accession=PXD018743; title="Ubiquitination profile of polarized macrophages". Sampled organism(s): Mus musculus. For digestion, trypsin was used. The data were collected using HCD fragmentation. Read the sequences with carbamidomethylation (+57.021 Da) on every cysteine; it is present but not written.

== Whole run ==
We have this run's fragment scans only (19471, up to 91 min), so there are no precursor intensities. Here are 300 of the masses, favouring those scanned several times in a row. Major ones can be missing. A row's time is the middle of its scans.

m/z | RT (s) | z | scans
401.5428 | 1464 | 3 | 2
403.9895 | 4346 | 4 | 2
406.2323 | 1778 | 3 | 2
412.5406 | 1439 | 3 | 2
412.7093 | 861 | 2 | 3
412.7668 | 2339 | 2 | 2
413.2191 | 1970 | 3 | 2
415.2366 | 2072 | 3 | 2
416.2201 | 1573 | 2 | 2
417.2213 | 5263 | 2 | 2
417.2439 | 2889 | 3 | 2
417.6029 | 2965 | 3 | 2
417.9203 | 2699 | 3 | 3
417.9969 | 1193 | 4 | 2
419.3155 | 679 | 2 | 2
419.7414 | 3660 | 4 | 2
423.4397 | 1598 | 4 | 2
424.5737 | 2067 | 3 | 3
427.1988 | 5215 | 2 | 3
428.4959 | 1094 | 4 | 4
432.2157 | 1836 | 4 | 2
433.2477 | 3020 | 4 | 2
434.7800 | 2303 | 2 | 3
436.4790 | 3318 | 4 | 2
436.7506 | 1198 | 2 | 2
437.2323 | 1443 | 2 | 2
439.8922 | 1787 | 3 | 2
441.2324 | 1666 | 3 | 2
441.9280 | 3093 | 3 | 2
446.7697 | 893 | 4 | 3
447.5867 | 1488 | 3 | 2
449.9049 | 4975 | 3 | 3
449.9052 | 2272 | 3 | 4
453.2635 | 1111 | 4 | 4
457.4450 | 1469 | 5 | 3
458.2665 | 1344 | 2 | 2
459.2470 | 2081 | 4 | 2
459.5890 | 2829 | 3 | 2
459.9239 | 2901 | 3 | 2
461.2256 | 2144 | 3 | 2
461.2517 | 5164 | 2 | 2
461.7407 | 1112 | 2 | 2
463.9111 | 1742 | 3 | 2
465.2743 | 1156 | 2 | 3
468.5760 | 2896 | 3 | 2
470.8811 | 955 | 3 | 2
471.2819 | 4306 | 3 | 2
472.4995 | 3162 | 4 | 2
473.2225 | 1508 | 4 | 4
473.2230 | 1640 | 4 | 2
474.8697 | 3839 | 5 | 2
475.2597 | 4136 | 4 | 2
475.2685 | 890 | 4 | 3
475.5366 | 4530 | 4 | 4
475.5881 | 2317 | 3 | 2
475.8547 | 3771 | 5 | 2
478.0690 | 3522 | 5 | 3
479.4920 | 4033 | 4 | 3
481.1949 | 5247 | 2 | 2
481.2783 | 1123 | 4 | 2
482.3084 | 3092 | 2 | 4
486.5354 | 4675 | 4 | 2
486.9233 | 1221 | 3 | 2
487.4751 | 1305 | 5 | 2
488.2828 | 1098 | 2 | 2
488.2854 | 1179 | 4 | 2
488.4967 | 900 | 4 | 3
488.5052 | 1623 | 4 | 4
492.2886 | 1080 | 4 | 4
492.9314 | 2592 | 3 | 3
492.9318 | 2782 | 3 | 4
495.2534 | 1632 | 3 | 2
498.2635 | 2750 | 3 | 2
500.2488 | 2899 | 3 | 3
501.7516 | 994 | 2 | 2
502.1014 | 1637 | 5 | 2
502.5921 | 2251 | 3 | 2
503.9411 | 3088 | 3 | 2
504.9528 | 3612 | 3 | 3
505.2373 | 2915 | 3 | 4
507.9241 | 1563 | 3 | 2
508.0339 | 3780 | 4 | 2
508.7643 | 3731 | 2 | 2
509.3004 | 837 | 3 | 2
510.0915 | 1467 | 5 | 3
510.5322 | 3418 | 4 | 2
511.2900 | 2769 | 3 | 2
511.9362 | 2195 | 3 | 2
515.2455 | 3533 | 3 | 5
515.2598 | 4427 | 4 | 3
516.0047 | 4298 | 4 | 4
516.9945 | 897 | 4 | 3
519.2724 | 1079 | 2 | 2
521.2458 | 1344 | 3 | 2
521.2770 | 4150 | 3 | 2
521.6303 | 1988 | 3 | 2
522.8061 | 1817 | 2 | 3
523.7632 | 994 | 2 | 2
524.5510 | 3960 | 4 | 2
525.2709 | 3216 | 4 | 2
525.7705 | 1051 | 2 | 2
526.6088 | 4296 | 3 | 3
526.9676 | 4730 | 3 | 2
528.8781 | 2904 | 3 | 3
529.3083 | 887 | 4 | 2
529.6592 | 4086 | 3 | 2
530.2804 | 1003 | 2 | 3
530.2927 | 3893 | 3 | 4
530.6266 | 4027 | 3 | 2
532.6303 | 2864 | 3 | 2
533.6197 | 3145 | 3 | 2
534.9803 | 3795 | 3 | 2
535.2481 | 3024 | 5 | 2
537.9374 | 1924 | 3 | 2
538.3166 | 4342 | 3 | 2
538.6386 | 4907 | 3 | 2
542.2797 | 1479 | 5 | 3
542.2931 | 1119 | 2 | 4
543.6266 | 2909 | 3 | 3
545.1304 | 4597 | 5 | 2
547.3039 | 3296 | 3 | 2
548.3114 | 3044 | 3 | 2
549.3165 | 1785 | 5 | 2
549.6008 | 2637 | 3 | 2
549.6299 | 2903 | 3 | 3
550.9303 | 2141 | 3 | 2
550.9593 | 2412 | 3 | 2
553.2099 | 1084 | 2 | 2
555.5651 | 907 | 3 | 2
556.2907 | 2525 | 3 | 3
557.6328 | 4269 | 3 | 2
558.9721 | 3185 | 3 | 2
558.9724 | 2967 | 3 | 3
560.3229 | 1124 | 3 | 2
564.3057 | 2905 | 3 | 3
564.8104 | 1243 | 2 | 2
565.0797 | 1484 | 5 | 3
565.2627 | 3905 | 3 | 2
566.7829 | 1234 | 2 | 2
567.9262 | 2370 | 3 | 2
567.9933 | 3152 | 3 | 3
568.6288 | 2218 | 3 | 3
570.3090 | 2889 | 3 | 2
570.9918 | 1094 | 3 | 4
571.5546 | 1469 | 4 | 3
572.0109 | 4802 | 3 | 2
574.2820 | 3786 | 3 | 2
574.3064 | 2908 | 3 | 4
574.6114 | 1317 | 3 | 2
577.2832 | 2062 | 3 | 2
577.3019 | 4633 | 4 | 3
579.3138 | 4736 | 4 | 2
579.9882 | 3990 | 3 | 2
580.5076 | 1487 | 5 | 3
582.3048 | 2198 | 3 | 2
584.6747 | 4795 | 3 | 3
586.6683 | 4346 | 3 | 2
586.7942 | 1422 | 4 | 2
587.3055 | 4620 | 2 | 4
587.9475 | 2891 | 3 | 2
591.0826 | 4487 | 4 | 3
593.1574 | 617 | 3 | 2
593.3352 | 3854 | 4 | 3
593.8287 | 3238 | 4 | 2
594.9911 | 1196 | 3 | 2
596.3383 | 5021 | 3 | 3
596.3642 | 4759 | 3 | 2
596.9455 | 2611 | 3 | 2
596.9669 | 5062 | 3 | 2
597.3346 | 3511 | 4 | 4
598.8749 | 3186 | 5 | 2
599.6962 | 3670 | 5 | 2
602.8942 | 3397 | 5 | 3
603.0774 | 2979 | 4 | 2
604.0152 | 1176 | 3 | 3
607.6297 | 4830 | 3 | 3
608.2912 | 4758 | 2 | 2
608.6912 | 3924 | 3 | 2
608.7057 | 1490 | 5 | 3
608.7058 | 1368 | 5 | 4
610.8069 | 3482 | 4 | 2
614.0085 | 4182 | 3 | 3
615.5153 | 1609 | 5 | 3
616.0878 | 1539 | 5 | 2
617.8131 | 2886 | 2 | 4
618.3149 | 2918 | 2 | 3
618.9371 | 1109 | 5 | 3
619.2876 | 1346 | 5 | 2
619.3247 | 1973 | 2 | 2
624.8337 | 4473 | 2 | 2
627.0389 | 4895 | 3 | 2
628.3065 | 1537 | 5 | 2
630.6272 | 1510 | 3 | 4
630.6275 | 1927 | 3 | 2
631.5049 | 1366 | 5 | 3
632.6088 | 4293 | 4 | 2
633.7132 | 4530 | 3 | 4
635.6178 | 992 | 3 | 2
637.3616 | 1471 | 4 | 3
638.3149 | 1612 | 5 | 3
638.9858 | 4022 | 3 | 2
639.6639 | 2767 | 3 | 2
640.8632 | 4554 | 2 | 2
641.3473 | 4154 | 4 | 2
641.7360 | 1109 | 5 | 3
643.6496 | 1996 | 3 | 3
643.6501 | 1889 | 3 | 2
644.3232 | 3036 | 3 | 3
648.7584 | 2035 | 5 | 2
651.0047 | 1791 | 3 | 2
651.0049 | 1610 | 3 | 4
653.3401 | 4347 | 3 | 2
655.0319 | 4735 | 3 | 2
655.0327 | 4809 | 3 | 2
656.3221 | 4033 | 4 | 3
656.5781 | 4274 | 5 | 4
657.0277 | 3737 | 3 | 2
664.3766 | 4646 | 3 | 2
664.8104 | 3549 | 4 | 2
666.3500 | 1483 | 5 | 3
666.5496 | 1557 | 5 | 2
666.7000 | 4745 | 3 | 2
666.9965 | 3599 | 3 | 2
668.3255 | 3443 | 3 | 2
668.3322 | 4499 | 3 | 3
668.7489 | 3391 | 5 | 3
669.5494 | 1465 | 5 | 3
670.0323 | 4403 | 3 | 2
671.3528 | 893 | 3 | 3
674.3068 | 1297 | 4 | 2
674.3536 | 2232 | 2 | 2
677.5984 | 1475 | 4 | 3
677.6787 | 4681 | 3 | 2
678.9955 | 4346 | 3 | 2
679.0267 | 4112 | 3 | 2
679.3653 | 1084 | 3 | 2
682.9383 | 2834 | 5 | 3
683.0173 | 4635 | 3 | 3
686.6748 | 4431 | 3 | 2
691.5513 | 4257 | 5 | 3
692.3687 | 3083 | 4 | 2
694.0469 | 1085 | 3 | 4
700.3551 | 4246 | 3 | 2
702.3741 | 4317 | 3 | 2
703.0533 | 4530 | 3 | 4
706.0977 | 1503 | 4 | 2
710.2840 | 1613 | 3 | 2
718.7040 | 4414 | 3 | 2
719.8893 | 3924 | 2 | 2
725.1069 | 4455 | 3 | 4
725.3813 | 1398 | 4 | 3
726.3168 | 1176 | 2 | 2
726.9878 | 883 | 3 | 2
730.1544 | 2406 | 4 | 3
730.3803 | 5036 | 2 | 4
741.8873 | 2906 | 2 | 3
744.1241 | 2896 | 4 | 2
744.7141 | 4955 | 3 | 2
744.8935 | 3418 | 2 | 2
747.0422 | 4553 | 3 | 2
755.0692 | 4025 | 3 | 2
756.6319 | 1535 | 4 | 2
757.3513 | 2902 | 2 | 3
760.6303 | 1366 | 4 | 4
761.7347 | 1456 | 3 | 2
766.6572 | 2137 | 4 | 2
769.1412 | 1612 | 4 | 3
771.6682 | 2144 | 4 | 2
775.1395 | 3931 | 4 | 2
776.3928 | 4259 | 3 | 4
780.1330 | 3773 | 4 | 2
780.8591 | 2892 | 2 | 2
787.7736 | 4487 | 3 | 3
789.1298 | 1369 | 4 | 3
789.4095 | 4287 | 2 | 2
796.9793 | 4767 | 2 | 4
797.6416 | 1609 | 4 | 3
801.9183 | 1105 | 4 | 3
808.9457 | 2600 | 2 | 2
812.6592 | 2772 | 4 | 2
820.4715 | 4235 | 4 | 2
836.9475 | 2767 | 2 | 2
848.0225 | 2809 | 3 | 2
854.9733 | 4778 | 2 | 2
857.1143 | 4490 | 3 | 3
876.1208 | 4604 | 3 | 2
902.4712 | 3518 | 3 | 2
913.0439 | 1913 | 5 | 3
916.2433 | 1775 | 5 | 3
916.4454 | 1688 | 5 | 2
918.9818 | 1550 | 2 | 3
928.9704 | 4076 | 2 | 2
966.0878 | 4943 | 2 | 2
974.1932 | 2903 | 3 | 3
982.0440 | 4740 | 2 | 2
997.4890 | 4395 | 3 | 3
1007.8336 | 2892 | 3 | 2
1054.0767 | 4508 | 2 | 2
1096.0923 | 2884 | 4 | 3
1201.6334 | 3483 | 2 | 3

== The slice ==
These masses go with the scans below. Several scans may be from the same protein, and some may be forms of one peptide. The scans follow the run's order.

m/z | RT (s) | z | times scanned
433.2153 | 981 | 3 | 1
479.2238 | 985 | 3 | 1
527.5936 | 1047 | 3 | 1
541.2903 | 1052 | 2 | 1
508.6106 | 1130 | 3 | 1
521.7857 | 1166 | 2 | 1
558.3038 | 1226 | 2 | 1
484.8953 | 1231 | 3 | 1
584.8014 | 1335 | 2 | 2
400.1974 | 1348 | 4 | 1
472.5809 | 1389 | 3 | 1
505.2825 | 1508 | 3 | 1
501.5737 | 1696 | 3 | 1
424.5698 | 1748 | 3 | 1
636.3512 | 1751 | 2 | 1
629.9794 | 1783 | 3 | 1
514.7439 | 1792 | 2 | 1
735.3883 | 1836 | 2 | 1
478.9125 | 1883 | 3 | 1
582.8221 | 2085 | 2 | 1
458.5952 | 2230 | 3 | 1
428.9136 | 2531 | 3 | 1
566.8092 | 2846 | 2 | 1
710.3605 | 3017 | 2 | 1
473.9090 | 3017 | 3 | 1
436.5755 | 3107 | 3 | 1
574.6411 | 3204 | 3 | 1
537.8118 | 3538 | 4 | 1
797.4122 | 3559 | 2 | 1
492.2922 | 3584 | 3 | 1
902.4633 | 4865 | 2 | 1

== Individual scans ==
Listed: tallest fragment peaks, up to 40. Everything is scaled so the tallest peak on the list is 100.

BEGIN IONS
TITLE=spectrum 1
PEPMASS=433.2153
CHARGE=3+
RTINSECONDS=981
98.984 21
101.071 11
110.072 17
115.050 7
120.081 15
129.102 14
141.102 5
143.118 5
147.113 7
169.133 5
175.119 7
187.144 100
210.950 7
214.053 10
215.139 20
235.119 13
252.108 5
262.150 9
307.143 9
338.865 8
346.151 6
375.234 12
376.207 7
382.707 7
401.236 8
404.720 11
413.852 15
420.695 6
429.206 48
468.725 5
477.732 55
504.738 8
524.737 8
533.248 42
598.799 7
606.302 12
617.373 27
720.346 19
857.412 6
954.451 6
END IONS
Assignments:
y1 +K 147.11
y2 +C 307.14
y4 +GK(gg) 606.30
y5 +N 720.35
y6 +H 857.41
y6²⁺ 429.21
y7 +P 954.45
y7²⁺ 477.73
y9²⁺ +LE 598.80
b2 +TL 215.14
y1-H2O 129.10
y6-NH3²⁺ 420.70
y8-H2O²⁺ 533.25
a2 187.14
internal PH 235.12
internal HN 252.11
imm(H) 110.07
Ranking:
- TLEPHNGK(gg)CK | 99%

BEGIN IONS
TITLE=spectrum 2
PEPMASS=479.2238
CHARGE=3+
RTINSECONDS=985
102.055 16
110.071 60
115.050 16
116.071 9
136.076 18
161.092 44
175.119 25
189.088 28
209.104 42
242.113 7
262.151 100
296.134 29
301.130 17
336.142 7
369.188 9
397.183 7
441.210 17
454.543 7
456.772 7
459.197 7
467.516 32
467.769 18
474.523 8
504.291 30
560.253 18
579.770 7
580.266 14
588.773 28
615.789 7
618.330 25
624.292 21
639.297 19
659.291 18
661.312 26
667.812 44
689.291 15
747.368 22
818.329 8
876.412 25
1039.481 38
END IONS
Assignments:
y1 +R 175.12
y2 +S 262.15
y3 +K(gg) 504.29
y4 +N 618.33
y5 +E 747.37
y6 +E 876.41
y7 +Y 1039.48
y8²⁺ +H 588.77
y9²⁺ +A 624.29
y10²⁺ +S 667.81
b2 +TS 189.09
b4 +AH 397.18
b5 +Y 560.25
b6 +E 689.29
b7 +E 818.33
y8-H2O²⁺ 579.77
y8-NH3²⁺ 580.27
y9-NH3²⁺ 615.79
y10-NH3²⁺ 659.29
b3-H2O 242.11
b6-H2O²⁺ 336.14
a2 161.09
a4 369.19
internal AH 209.10
internal SAH 296.13
internal HY 301.13
internal SAHY 459.20
imm(E) 102.06
imm(H) 110.07
imm(Y) 136.08
Ranking:
- TSAHYEENK(gg)SR | 99%

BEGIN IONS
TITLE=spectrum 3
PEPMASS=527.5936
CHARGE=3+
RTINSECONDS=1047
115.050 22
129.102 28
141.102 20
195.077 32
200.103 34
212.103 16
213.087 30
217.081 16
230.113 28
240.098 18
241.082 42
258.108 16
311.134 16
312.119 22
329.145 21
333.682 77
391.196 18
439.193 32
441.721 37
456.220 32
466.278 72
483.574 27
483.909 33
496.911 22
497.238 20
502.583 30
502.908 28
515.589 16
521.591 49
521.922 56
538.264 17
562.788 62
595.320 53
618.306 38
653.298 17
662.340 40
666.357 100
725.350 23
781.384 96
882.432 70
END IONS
Assignments:
y3 +YRK 466.28
y4 +E 595.32
y5 +A 666.36
y5²⁺ 333.68
y6 +D 781.38
y6²⁺ 391.20
y7 +T 882.43
y7²⁺ 441.72
y8²⁺ +K(gg) 562.79
y10²⁺ +AQ 662.34
b2 +QE 258.11
b3 +A 329.15
y1-H2O 129.10
y9-NH3²⁺ 618.31
b2-H2O 240.10
b2-NH3 241.08
b3-H2O 311.13
b3-NH3 312.12
b4-H2O 439.19
a2 230.11
p-H2O³⁺ 521.59
p-NH3³⁺ 521.92
internal AQ 200.10
internal TD 217.08
Ranking:
- QEAQK(gg)TDAEYRK | 99%

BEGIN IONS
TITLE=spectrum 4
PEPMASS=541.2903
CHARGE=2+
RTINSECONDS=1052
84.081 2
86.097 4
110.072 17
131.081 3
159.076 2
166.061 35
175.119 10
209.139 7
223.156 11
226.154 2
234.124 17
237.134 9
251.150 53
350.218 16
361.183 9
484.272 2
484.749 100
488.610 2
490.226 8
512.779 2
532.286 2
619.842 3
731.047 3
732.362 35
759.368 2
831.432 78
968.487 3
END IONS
Assignments:
y1 +R 175.12
y3 +GE 361.18
y4 +E 490.23
y5 +K(gg) 732.36
y6 +V 831.43
y7 +H 968.49
y7²⁺ 484.75
b2 +IH 251.15
b3 +V 350.22
a2 223.16
p-H2O²⁺ 532.29
internal HV-CO 209.14
internal HV 237.13
imm(L/I) 86.10
imm(H) 110.07
Ranking:
- IHVK(gg)EGER | 99%

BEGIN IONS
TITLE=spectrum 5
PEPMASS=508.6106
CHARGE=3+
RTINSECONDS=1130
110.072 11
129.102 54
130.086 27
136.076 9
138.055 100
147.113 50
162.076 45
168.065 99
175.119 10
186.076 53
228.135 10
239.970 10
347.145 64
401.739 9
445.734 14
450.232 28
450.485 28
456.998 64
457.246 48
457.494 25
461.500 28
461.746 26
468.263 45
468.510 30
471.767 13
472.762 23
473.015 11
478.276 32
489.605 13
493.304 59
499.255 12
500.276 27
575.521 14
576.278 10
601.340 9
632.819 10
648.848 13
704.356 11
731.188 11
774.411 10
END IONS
Assignments:
y1 +K 147.11
y7²⁺ 401.74
y10²⁺ +K(gg)HD 648.85
b2 +VQ 228.14
b9²⁺ 576.28
b10²⁺ +I 632.82
y1-H2O 129.10
y1-NH3 130.09
b5-H2O 704.36
b7-NH3²⁺ 445.73
imm(H) 110.07
Ranking:
- VQK(gg)HDGKDEIIK | 60%
- VQKHDGK(gg)DEIIK | 20%
Positional isomers that this scan does not fully resolve.

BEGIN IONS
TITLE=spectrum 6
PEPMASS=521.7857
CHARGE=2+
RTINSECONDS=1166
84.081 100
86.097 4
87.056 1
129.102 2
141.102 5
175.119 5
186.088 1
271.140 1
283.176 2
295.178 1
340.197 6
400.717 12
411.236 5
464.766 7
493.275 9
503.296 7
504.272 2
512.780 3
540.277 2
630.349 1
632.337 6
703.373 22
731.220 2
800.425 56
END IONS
Assignments:
y1 +R 175.12
y4 +TNL 503.30
y5 +E 632.34
y6 +A 703.37
y7 +P 800.43
y7²⁺ 400.72
b2 +K(gg)P 340.20
b3 +A 411.24
b4 +E 540.28
p-H2O²⁺ 512.78
imm(L/I) 86.10
imm(N) 87.06
Ranking:
- K(gg)PAETNLR | 99%

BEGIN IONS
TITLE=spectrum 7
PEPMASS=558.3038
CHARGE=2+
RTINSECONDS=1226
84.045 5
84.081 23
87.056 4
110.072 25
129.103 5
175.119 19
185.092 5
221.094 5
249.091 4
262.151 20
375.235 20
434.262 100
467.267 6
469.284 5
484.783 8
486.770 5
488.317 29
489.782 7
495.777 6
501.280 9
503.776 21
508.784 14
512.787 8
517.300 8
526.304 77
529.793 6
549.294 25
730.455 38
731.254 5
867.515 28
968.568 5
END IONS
Assignments:
y1 +R 175.12
y2 +S 262.15
y3 +L 375.24
y4 +L 488.32
y5 +K(gg) 730.46
y6 +H 867.52
y6²⁺ 434.26
y7 +T 968.57
y7²⁺ 484.78
b2 +M(ox)T 249.09
b2-CH4SO 185.09
a2 221.09
p-CH4SO²⁺ 526.30
p-H2O²⁺ 549.29
imm(H) 110.07
Ranking:
- M(ox)THK(gg)LLSR | 99%

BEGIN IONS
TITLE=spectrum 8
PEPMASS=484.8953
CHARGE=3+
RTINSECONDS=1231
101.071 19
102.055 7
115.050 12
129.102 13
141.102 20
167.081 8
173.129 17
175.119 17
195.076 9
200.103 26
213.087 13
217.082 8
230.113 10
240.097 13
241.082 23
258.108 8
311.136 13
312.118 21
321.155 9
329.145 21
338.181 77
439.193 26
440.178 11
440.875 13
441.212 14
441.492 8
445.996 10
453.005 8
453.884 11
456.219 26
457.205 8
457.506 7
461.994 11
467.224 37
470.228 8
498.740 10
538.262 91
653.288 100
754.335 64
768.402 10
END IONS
Compared with scan 3, this peptide measures about 128.09 Da lighter. The peaks in common include that scan's b2 and b3. Shifted by that mass: that scan's y3 to 338.18 (y2 here), y4 to 467.22 (y3 here), y5 to 538.26 (y4 here), y6 to 653.29 (y5 here), y7 to 754.34 (y6 here).
Assignments:
y1 +R 175.12
y2 +Y 338.18
y3 +E 467.22
y4 +A 538.26
y5 +D 653.29
y6 +T 754.34
y7²⁺ +K(gg) 498.74
b2 +QE 258.11
b3 +A 329.15
b4 +Q 457.21
y2-NH3 321.16
b2-H2O 240.10
b2-NH3 241.08
b3-H2O 311.14
b3-NH3 312.12
b4-H2O 439.19
b4-NH3 440.18
a1 101.07
a2 230.11
internal AQ 200.10
internal TD 217.08
imm(E) 102.06
Ranking:
- QEAQK(gg)TDAEYR | 99%

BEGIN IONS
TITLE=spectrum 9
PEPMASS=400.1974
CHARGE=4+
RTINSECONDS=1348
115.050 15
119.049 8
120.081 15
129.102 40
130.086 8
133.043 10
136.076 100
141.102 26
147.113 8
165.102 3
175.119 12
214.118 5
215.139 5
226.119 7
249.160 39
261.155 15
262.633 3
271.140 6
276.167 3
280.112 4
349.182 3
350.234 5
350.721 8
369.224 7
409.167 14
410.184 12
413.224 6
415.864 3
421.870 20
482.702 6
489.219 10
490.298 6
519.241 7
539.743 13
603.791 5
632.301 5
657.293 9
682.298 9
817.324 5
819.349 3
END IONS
Assignments:
y1 +K 147.11
y2 +N 261.16
y4 +EE 519.24
y5 +Y 682.30
y6²⁺ +H 410.18
y8²⁺ +SA 489.22
y9²⁺ +T 539.74
y1-H2O 129.10
y1-NH3 130.09
a2 249.16
imm(Y) 136.08
Ranking:
- YIK(gg)TSAHYEENK picked at isotope +1 | 99%

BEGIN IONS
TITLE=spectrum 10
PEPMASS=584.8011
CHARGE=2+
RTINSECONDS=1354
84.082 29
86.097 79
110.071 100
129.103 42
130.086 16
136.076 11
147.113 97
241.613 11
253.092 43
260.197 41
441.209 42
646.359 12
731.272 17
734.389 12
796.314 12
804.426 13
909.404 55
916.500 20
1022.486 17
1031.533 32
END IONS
Assignments:
y1 +K 147.11
y2 +I 260.20
y7 916.50
y8 +D 1031.53
b2 +HD 253.09
b6 796.31
b7 +I 909.40
b8 +I 1022.49
y1-H2O 129.10
y1-NH3 130.09
imm(K-NH3) 84.08
imm(L/I) 86.10
imm(H) 110.07
Ranking:
- HDGK(gg)DEIIK | 99%

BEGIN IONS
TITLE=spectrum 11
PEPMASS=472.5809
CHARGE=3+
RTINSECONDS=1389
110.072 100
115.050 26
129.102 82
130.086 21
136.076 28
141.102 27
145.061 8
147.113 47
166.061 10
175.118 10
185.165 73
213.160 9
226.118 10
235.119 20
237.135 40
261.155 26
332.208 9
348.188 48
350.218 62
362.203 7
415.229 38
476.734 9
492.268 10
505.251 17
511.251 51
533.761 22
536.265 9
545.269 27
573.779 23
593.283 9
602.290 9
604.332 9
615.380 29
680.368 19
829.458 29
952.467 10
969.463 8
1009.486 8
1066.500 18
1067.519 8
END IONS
Assignments:
y1 +K 147.11
y2 +N 261.16
y3 +S 348.19
y4 +Y 511.25
y7 +TDK(gg) 969.46
y8²⁺ +P 533.76
y9²⁺ +H 602.29
b2 +LV 213.16
b3 +H 350.22
y1-H2O 129.10
y1-NH3 130.09
y9-H2O²⁺ 593.28
b3-H2O 332.21
a2 185.17
internal HP 235.12
internal VH 237.14
imm(H) 110.07
imm(Y) 136.08
Ranking:
- LVHPTDK(gg)YSNK | 99%

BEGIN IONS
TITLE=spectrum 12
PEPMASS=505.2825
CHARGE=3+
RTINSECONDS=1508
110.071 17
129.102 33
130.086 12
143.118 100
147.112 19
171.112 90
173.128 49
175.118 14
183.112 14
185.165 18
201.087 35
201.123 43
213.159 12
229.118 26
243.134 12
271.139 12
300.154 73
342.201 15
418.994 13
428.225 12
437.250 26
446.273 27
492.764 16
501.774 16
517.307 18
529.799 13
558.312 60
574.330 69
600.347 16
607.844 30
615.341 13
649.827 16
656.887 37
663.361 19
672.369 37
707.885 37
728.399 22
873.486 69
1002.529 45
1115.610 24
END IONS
Assignments: no ion series assigned
Ranking: no peptide assigned

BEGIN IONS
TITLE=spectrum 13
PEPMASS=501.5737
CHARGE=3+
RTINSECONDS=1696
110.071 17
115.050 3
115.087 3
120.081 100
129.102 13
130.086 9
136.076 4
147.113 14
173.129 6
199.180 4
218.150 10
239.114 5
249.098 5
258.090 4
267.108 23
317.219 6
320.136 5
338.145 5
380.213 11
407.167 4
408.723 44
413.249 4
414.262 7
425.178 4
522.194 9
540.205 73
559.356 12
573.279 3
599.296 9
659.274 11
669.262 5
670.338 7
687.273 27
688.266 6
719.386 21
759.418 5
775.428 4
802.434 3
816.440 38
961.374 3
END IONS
Assignments:
y1 +K 147.11
y2 +A 218.15
y3 +V 317.22
y4 +K(gg) 559.36
y5 +C 719.39
y6 +P 816.44
y6²⁺ 408.72
b2 +HE 267.11
b3 +A 338.15
b4 +S 425.18
b5 +D 540.21
b6 +F 687.27
y1-H2O 129.10
y1-NH3 130.09
b2-H2O 249.10
b3-H2O 320.14
b4-H2O 407.17
b5-H2O 522.19
b6-H2O 669.26
a2 239.11
a6 659.27
internal PC 258.09
internal K(gg)VA 413.25
internal CK(gg)VA 573.28
internal PCK(gg)V 599.30
internal PCK(gg)VA 670.34
imm(H) 110.07
imm(F) 120.08
Ranking:
- HEASDFPCK(gg)VAK | 99%

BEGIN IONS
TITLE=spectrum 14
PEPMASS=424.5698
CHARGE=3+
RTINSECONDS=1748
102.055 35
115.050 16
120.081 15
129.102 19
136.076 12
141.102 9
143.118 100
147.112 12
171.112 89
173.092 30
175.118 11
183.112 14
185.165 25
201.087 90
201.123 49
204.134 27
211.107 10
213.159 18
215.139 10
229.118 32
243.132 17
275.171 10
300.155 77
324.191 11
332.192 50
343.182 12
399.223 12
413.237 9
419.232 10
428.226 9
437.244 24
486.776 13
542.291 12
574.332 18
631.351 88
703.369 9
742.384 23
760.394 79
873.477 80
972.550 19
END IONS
Assignments:
y1 +K 147.11
y2 +G 204.13
y3 +A 275.17
y4 +G 332.19
y5 +K(gg) 574.33
y6 +G 631.35
y7 +E 760.39
y8 +L 873.48
y8²⁺ 437.24
y9 +V 972.55
y9²⁺ 486.78
b2 +VA 171.11
b3 +E 300.16
b4 +V 399.22
y1-H2O 129.10
y7-H2O 742.38
y10-H2O²⁺ 542.29
a2 143.12
internal AE-CO 173.09
internal VL-CO 185.17
internal AE 201.09
internal EV-CO 201.12
internal EV-H2O 211.11
internal VL 213.16
internal LE-CO 215.14
internal EV 229.12
internal LE 243.13
internal AEVL 413.24
internal GK(gg)GA 428.23
imm(E) 102.06
Ranking:
- VAEVLEGK(gg)GAGK | 99%

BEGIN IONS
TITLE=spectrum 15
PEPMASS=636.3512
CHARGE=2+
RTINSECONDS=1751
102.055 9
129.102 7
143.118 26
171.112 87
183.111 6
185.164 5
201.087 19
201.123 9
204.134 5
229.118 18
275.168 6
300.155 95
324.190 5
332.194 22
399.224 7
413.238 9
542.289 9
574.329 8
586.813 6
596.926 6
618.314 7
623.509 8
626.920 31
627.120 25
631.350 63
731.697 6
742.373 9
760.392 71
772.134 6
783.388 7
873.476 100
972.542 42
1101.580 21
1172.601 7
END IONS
Same neutral mass as scan 14, at another charge and at about the same time. The peaks in common include that scan's y2, y3, y4, y5, y6, y7, y8 and y9.
Assignments:
y2 +GK 204.13
y3 +A 275.17
y4 +G 332.19
y5 +K(gg) 574.33
y6 +G 631.35
y7 +E 760.39
y8 +L 873.48
y9 +V 972.54
y10 +E 1101.58
y11²⁺ +A 586.81
b2 +VA 171.11
b3 +E 300.16
b4 +V 399.22
y1-H2O 129.10
y10-H2O²⁺ 542.29
a2 143.12
internal AE 201.09
internal EV-CO 201.12
internal EV 229.12
internal AEVL 413.24
imm(E) 102.06
Ranking:
- VAEVLEGK(gg)GAGK | 99%

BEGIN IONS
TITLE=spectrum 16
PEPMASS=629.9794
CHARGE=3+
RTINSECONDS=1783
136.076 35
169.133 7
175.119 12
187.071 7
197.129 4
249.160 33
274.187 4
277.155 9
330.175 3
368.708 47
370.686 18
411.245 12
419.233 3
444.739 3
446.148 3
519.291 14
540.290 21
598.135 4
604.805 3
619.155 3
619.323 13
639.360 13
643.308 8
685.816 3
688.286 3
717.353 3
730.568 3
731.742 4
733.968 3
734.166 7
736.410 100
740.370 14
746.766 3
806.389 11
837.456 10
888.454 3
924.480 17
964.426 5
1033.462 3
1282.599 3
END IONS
Assignments:
y1 +R 175.12
y2 +V 274.19
y3 +H 411.25
y4 +E 540.29
y5 +V 639.36
y6 +P 736.41
y6²⁺ 368.71
y7 +T 837.46
y7²⁺ 419.23
y8 +S 924.48
y12 1282.60
y14²⁺ +K(gg)S 806.39
b2 +YL 277.16
b3 +K(gg) 519.29
b8 964.43
b9-H2O 1033.46
a2 249.16
internal PV-CO 169.13
internal GE 187.07
internal PV 197.13
internal K(gg)S 330.18
imm(Y) 136.08
Ranking:
- YLK(gg)SGDGESTPVEHVR | 99%

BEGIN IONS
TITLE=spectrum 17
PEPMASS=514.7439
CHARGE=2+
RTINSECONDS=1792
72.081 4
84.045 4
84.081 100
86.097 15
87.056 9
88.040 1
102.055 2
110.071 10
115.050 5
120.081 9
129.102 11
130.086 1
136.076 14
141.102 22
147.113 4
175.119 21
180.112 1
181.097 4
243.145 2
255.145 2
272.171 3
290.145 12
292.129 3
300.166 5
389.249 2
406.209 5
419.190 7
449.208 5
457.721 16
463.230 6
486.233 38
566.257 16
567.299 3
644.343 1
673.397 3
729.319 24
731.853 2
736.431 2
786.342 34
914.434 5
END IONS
Assignments:
y1 +R 175.12
y2 +D 290.15
y3 +E 419.19
y4 +F 566.26
y5 +Y 729.32
y6 +G 786.34
b2 +K(gg)G 300.17
b3 +Y 463.23
a2 272.17
imm(E-H2O) 84.05
imm(D) 88.04
imm(E) 102.06
imm(F) 120.08
imm(Y) 136.08
Ranking:
- K(gg)GYFEDR | 99%

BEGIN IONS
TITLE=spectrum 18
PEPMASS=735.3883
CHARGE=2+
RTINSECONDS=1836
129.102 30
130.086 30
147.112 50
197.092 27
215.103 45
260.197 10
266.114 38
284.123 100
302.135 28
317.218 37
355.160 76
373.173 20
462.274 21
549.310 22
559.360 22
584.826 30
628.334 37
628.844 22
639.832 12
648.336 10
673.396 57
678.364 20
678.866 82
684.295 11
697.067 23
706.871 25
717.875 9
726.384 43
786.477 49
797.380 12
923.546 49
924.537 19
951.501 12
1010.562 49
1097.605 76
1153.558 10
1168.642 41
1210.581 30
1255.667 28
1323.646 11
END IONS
Assignments:
y1 +K 147.11
y2 +I 260.20
y3 +G 317.22
y4 +K(gg) 559.36
y5 +N 673.40
y6 +L 786.48
y7 +H 923.55
y7²⁺ 462.27
y8 +S 1010.56
y9 +S 1097.61
y9²⁺ 549.31
y10 +A 1168.64
y10²⁺ 584.83
y11 +S 1255.67
y11²⁺ 628.33
y12²⁺ +T 678.87
b2 +(ac)-AT 215.10
b3 +S 302.14
b4 +A 373.17
b7 +SSH 684.30
b8 +L 797.38
b10 +NK(gg) 1153.56
b11 +G 1210.58
b12 +I 1323.65
y1-H2O 129.10
y1-NH3 130.09
b2-H2O 197.09
b3-H2O 284.12
b4-H2O 355.16
p-H2O²⁺ 726.38
Ranking:
- (ac)-ATSASSHLNK(gg)GIK | 99%

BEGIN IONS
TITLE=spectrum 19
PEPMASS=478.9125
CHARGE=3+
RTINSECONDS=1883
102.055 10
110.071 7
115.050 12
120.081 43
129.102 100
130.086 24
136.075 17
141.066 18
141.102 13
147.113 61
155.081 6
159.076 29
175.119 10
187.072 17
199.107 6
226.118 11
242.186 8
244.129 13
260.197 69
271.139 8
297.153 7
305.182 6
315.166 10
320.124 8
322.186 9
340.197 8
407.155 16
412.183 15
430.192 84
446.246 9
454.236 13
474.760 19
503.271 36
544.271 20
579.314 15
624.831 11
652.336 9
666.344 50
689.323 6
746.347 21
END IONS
Assignments:
y1 +K 147.11
y2 +I 260.20
y5 +GFD 579.31
y6 +S 666.34
y8²⁺ +PK(gg) 503.27
y10²⁺ +KD 624.83
b2 +GE 187.07
b3 +K 315.17
b4 +D 430.19
y1-H2O 129.10
y1-NH3 130.09
y2-H2O 242.19
b3-H2O 297.15
b4-H2O 412.18
a2 159.08
internal KD 244.13
internal GFD 320.12
internal PK(gg) 340.20
internal SGFD 407.16
internal PK(gg)SGFD 746.35
imm(E) 102.06
imm(F) 120.08
Ranking:
- GEKDPK(gg)SGFDIK | 99%

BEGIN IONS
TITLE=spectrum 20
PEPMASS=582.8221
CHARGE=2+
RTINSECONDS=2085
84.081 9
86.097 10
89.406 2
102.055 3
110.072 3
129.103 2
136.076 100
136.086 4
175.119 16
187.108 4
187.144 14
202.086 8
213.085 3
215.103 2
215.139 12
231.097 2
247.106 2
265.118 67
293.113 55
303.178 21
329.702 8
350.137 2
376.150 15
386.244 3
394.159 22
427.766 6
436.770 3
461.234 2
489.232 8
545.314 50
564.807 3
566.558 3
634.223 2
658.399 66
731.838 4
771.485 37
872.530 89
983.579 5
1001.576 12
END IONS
Assignments:
y1 +R 175.12
y2 +Q 303.18
y3 +K(gg) 545.31
y4 +L 658.40
y4²⁺ 329.70
y5 +L 771.49
y5²⁺ 386.24
y6 +T 872.53
y6²⁺ 436.77
y7 +E 1001.58
b2 +YE 293.11
b3 +T 394.16
y6-H2O²⁺ 427.77
b3-H2O 376.15
b4-H2O 489.23
a2 265.12
internal TL-CO 187.14
internal ET-H2O 213.09
internal TL 215.14
internal ET 231.10
imm(L/I) 86.10
imm(E) 102.06
imm(Y) 136.08
Ranking:
- YETLLK(gg)QR | 99%

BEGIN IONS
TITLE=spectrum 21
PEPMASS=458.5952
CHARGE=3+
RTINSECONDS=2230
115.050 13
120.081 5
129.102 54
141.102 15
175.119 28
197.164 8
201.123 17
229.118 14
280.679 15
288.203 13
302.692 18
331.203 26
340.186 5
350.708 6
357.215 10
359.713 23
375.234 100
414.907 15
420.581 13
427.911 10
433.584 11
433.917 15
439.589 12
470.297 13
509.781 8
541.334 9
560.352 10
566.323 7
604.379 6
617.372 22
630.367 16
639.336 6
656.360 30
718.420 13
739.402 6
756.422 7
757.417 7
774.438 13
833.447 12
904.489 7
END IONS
Assignments:
y1 +R 175.12
y2 +I 288.20
y3 +S 375.23
y4 +K(gg) 617.37
y5 +T 718.42
y5²⁺ 359.71
y6 +D 833.45
y7 +A 904.49
b3 +KLD 357.22
b4 +L 470.30
b5 +A 541.33
b6 +D 656.36
y5-H2O²⁺ 350.71
b3-NH3 340.19
b6-NH3 639.34
b7-H2O 739.40
internal SI 201.12
internal LD 229.12
Ranking:
- KLDLADTK(gg)SIR | 99%

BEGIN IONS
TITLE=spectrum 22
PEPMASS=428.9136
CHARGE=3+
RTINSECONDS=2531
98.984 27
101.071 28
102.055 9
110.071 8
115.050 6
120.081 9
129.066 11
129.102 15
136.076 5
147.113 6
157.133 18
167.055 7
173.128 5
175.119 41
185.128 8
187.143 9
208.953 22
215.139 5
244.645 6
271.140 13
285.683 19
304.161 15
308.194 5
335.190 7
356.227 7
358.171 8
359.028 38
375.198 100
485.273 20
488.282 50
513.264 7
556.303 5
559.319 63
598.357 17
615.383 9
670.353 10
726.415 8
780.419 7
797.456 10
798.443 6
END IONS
Assignments:
y1 +R 175.12
y2 +E 304.16
y3 +A 375.20
y4 +I 488.28
y4²⁺ 244.65
y5 +A 559.32
b2 +LK(gg) 356.23
b3 +E 485.27
b4 +L 598.36
b5 +Q 726.42
b6 +A 797.46
y3-NH3 358.17
y6-NH3 670.35
y6-H2O²⁺ 335.19
b6-NH3 780.42
internal AI-CO 157.13
internal AI 185.13
imm(Q) 101.07
imm(E) 102.06
Ranking:
- LK(gg)ELQAIAER | 99%

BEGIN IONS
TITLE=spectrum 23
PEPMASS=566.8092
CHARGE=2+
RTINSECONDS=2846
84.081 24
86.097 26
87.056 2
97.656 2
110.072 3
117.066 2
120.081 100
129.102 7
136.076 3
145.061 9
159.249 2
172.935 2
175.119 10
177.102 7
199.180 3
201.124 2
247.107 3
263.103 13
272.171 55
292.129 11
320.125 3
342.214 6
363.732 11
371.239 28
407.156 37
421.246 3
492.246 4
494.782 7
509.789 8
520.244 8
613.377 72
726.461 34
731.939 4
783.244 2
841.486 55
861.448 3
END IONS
Assignments:
y1 +R 175.12
y2 +P 272.17
y3 +V 371.24
y4 +K(gg) 613.38
y5 +I 726.46
y5²⁺ 363.73
y6 +D 841.49
y6²⁺ 421.25
y7²⁺ +F 494.78
b2 +SG 145.06
b3 +F 292.13
b4 +D 407.16
b5 +I 520.24
b7 +K(gg)V 861.45
a2 117.07
a5 492.25
internal FD 263.10
internal GFD 320.13
internal K(gg)V 342.21
imm(L/I) 86.10
imm(F) 120.08
Ranking:
- SGFDIK(gg)VPR | 99%

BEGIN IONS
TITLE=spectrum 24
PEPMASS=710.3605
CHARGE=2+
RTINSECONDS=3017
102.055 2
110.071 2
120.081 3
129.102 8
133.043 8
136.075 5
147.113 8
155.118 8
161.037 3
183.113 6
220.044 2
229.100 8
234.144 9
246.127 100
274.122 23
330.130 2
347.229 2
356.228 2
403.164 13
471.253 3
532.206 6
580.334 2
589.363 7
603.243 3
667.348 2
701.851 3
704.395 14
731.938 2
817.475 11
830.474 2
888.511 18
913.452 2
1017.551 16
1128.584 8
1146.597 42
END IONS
Assignments:
y1 +K 147.11
y2 +S 234.14
y3 +L 347.23
y4 +K(gg) 589.36
y5 +D 704.40
y6 +I 817.48
y7 +A 888.51
y8 +E 1017.55
y9 +E 1146.60
b2 +CI 274.12
b3 +E 403.16
b4 +E 532.21
b5 +A 603.24
y1-H2O 129.10
y9-H2O 1128.58
a1 133.04
a2 246.13
p-NH3²⁺ 701.85
internal EEA 330.13
internal K(gg)L 356.23
internal IDK(gg) 471.25
imm(E) 102.06
Ranking:
- CIEEAIDK(gg)LSK | 99%

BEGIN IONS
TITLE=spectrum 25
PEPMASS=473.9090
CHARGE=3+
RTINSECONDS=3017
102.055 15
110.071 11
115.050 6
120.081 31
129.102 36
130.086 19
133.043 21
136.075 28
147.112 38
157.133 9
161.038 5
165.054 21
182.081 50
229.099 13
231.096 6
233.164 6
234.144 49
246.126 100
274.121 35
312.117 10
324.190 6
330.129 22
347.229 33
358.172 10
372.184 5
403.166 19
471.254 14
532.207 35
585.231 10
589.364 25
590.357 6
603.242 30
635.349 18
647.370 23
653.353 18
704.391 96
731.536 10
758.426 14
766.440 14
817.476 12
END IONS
Same neutral mass as scan 24, in a different charge state and at about the same time. The peaks in common include that scan's b4, b5, y1, y2, y3, y4, y5 and y6.
Assignments:
y1 +K 147.11
y2 +S 234.14
y3 +L 347.23
y4 +K(gg) 589.36
y5 +D 704.39
y6 +I 817.48
b2 +CI 274.12
b3 +E 403.17
b4 +E 532.21
b5 +A 603.24
y1-H2O 129.10
y1-NH3 130.09
b5-H2O 585.23
a1 133.04
a2 246.13
internal EEA-H2O 312.12
internal EEA 330.13
internal DK(gg) 358.17
internal IDK(gg) 471.25
imm(E) 102.06
Ranking:
- CIEEAIDK(gg)LSK | 99%

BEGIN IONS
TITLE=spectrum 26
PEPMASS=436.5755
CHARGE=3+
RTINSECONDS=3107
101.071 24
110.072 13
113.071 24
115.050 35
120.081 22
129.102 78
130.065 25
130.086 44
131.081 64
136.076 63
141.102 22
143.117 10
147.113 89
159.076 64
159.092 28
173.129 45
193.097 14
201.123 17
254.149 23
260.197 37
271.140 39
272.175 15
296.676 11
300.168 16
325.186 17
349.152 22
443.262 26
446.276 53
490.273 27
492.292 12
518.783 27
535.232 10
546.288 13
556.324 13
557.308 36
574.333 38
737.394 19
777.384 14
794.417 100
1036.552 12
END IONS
Assignments:
y1 +K 147.11
y2 +L 260.20
y3 +W 446.28
y4 +Q 574.33
y5 +Y 737.39
y6 +G 794.42
y7 +K(gg) 1036.55
y7²⁺ 518.78
b2 +AS 159.08
y1-H2O 129.10
y1-NH3 130.09
y4-H2O 556.32
y4-NH3 557.31
b3-H2O 254.15
a2 131.08
internal SL-CO 173.13
internal SL 201.12
internal K(gg)G 300.17
internal GYQ 349.15
internal SLK(gg) 443.26
internal GYQW 535.23
imm(Q) 101.07
imm(Y) 136.08
imm(W) 159.09
Ranking:
- ASLK(gg)GYQWLK | 99%

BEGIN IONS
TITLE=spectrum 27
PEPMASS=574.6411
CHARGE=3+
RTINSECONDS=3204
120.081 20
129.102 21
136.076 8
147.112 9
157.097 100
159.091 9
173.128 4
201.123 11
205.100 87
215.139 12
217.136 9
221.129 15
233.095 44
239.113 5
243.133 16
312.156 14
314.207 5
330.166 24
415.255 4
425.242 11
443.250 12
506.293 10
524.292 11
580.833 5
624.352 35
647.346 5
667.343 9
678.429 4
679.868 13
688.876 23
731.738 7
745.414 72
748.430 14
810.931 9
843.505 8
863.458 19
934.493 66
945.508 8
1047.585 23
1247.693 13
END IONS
Assignments:
y1 +K 147.11
y5 506.29
y6 +K(gg) 748.43
y7 +D 863.46
y8 +A 934.49
y9 +I 1047.59
y9²⁺ 524.29
y10²⁺ +L 580.83
y11 +S 1247.69
y11²⁺ 624.35
y12²⁺ +E 688.88
y13²⁺ +L 745.41
y14²⁺ +M 810.93
b2 +TM 233.10
y1-H2O 129.10
y12-H2O²⁺ 679.87
a2 205.10
internal SL-CO 173.13
internal SL 201.12
internal LE-CO 215.14
internal LE 243.13
internal LES-H2O 312.16
internal SLI 314.21
internal LES 330.17
internal LESL 443.25
Ranking:
- TMLESLIADK(gg)SGSKK | 95%
- TMLESLIADKSGSK(gg)K | 5%
Positional isomers that this scan does not fully resolve.

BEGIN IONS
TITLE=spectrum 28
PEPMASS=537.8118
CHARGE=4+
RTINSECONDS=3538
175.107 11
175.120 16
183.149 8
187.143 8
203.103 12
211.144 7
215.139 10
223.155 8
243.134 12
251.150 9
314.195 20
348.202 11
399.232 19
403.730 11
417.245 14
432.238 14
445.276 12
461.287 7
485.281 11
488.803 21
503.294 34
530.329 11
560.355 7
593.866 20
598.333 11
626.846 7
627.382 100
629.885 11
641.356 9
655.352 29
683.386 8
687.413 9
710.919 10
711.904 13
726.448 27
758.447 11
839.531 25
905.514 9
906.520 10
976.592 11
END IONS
Assignments:
y1 +R 175.12
y3 +IE 417.25
y4 +L 530.33
y5 +P 627.38
y5²⁺ 314.20
y6 +V 726.45
y7 +L 839.53
y8 +H 976.59
y8²⁺ 488.80
y10²⁺ +PL 593.87
y12²⁺ +YA 710.92
b3 +RLE 399.23
b10²⁺ 655.35
b11²⁺ +L 711.90
internal PL-CO 183.15
internal PL 211.14
internal LE-CO 215.14
internal LH-CO 223.16
internal LE 243.13
internal LH 251.15
internal PLH 348.20
internal PLHL 461.29
internal PLHLV 560.36
Ranking:
- RLESK(gg)YAPLHLVPLIER | 99%

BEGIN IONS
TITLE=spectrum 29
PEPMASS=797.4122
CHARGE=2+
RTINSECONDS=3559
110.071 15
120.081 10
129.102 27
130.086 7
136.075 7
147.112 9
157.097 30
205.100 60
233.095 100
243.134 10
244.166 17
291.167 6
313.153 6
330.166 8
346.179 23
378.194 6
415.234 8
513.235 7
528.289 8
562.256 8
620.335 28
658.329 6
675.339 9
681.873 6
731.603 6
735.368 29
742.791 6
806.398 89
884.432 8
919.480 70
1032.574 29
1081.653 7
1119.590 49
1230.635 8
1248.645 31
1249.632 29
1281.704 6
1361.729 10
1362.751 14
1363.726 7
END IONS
Against scan 27, the neutral mass is about 128.09 Da lighter. Recurring here: scan 27's b2 and y1. Moved by the same mass: that scan's y5 to 378.19 (y4 here), y6 to 620.34 (y5 here), y7 to 735.37 (y6 here), y8 to 806.40 (y7 here), y9 to 919.48 (y8 here).
Assignments:
y1 +K 147.11
y3 +GS 291.17
y4 +S 378.19
y5 +K(gg) 620.34
y6 +D 735.37
y7 +A 806.40
y8 +I 919.48
y9 +L 1032.57
y10 +S 1119.59
y11 +E 1248.65
y12 +L 1361.73
b2 +TM 233.10
b3 +L 346.18
b5 +ES 562.26
b6 +L 675.34
y1-H2O 129.10
y1-NH3 130.09
y11-H2O 1230.64
a2 205.10
internal LE 243.13
internal LES 330.17
Ranking:
- TMLESLIADK(gg)SGSK | 99%

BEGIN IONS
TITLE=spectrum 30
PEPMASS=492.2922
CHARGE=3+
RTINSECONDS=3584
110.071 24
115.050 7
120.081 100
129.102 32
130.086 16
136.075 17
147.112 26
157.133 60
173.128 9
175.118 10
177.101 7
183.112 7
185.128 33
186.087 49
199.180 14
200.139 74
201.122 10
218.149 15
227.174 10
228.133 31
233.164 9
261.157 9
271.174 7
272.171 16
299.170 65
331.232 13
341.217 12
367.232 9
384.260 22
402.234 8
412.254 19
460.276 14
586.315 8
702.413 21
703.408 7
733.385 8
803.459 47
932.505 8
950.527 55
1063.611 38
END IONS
Assignments:
y1 +K 147.11
y2 +A 218.15
y3 +L 331.23
y4 +E 460.28
y5 +K(gg) 702.41
y6 +T 803.46
y6²⁺ 402.23
y7 +F 950.53
y8 +L 1063.61
b2 +LA 185.13
b3 +N 299.17
b4 +I 412.25
y1-H2O 129.10
y1-NH3 130.09
y2-H2O 200.14
y2-NH3 201.12
a2 157.13
a3 271.17
a4 384.26
internal AN 186.09
internal IL-CO 199.18
internal IL 227.17
internal NI 228.13
internal LF-CO 233.16
internal LF 261.16
internal NIL 341.22
internal TK(gg)EL 586.32
imm(F) 120.08
Ranking:
- LANILFTK(gg)ELAK | 99%

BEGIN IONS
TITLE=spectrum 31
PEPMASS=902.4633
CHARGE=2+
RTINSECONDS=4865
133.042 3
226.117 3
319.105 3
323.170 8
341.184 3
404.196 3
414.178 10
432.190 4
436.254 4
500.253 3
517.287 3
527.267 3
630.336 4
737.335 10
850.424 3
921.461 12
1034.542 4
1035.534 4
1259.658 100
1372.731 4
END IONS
Assignments:
y5 737.34
y6 +I 850.42
y7 +A 921.46
y8 +L 1034.54
y10 +PQ 1259.66
y10²⁺ 630.34
y11 +L 1372.73
b4 432.19
b4-H2O 414.18
b5-H2O 527.27
a4 404.20
internal PQ 226.12
internal GCT 319.11
imm(C(cam)) 133.04
Ranking:
- LGCTLPQLAIAW(diox)CLR | 35%

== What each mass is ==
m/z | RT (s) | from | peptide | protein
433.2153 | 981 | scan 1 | TLEPHNGK(gg)CK | Ptpn1
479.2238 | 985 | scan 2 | TSAHYEENK(gg)SR | Cyfip1
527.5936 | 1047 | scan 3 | QEAQK(gg)TDAEYRK | Cyfip1
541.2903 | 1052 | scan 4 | IHVK(gg)EGER | Cyfip1
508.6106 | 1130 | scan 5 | VQK(gg)HDGKDEIIK (uncertain) | Cyfip1, if the peptide is right
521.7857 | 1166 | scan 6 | K(gg)PAETNLR | Glul
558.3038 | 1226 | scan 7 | M(ox)THK(gg)LLSR | Cyfip1
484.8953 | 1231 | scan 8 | QEAQK(gg)TDAEYR | Cyfip1
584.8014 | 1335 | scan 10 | HDGK(gg)DEIIK | Cyfip1
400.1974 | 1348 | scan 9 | YIK(gg)TSAHYEENK picked at isotope +1 | Cyfip1 (or a close relative)
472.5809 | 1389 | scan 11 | LVHPTDK(gg)YSNK | Cyfip1
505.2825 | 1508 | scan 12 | unassigned | -
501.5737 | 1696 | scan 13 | HEASDFPCK(gg)VAK | Ptpn1
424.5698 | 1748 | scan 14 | VAEVLEGK(gg)GAGK | Aarsd1
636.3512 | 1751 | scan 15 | VAEVLEGK(gg)GAGK | Aarsd1
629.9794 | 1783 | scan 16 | YLK(gg)SGDGESTPVEHVR | Cyfip1
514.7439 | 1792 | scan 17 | K(gg)GYFEDR | Glul
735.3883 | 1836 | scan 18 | (ac)-ATSASSHLNK(gg)GIK | Glul
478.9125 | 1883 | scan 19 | GEKDPK(gg)SGFDIK | Cyfip1
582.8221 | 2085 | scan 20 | YETLLK(gg)QR | Cyfip1 (or a close relative)
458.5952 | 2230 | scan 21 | KLDLADTK(gg)SIR | Rdh11
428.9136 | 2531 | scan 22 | LK(gg)ELQAIAER | Kcnab2
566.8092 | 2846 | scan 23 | SGFDIK(gg)VPR | Cyfip1
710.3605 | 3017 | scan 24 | CIEEAIDK(gg)LSK | Glul
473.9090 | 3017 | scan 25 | CIEEAIDK(gg)LSK | Glul
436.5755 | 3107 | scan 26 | ASLK(gg)GYQWLK | Kcnab2
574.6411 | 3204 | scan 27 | TMLESLIADK(gg)SGSKK (site uncertain) | Cyfip1 (or a close relative)
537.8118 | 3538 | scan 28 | RLESK(gg)YAPLHLVPLIER | Cyfip1
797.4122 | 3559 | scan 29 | TMLESLIADK(gg)SGSK | Cyfip1 (or a close relative)
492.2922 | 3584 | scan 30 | LANILFTK(gg)ELAK | Rdh11
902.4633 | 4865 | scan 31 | LGCTLPQLAIAW(diox)CLR (only a guess) | Kcnab2, if the peptide is right

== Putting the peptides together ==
- Scans 1 and 13: 2 peptides of Tyrosine-protein phosphatase non-receptor type 1 (Ptpn1, P35821). These scans cover residues 25-36 and 316-325 of its 432 residues.
- Scans 2, 3, 4, 7, 8, 9, 10, 11, 16, 19, 20, 23, 27, 28 and 29: 15 peptides of Cytoplasmic FMR1-interacting protein 1 (Cyfip1, Q7TMB8). These scans cover residues 318-331, 378-389, 416-426, 535-549, 564-578, 746-753, 807-814, 1035-1042, 1049-1065, 1189-1197 and 1225-1240 of its 1253 residues. 4 of the peptides could also come from a close relative. Scan 5 may belong here too.
- Scans 6, 17, 18, 24 and 25: 4 peptides of Glutamine synthetase (Glul, P15105). These scans cover residues 2-14, 107-114, 269-279 and 334-340 of its 373 residues.
- Scans 21 and 30: 2 peptides of Retinol dehydrogenase 11 (Rdh11, Q9QYF1). These scans cover residues 95-105 and 204-215 of its 316 residues.
- Scans 22 and 26: 2 peptides of Voltage-gated potassium channel subunit beta-2 (Kcnab2, P62482). These scans cover residues 265-274 and 289-298 of its 367 residues. Scan 31 may belong here too.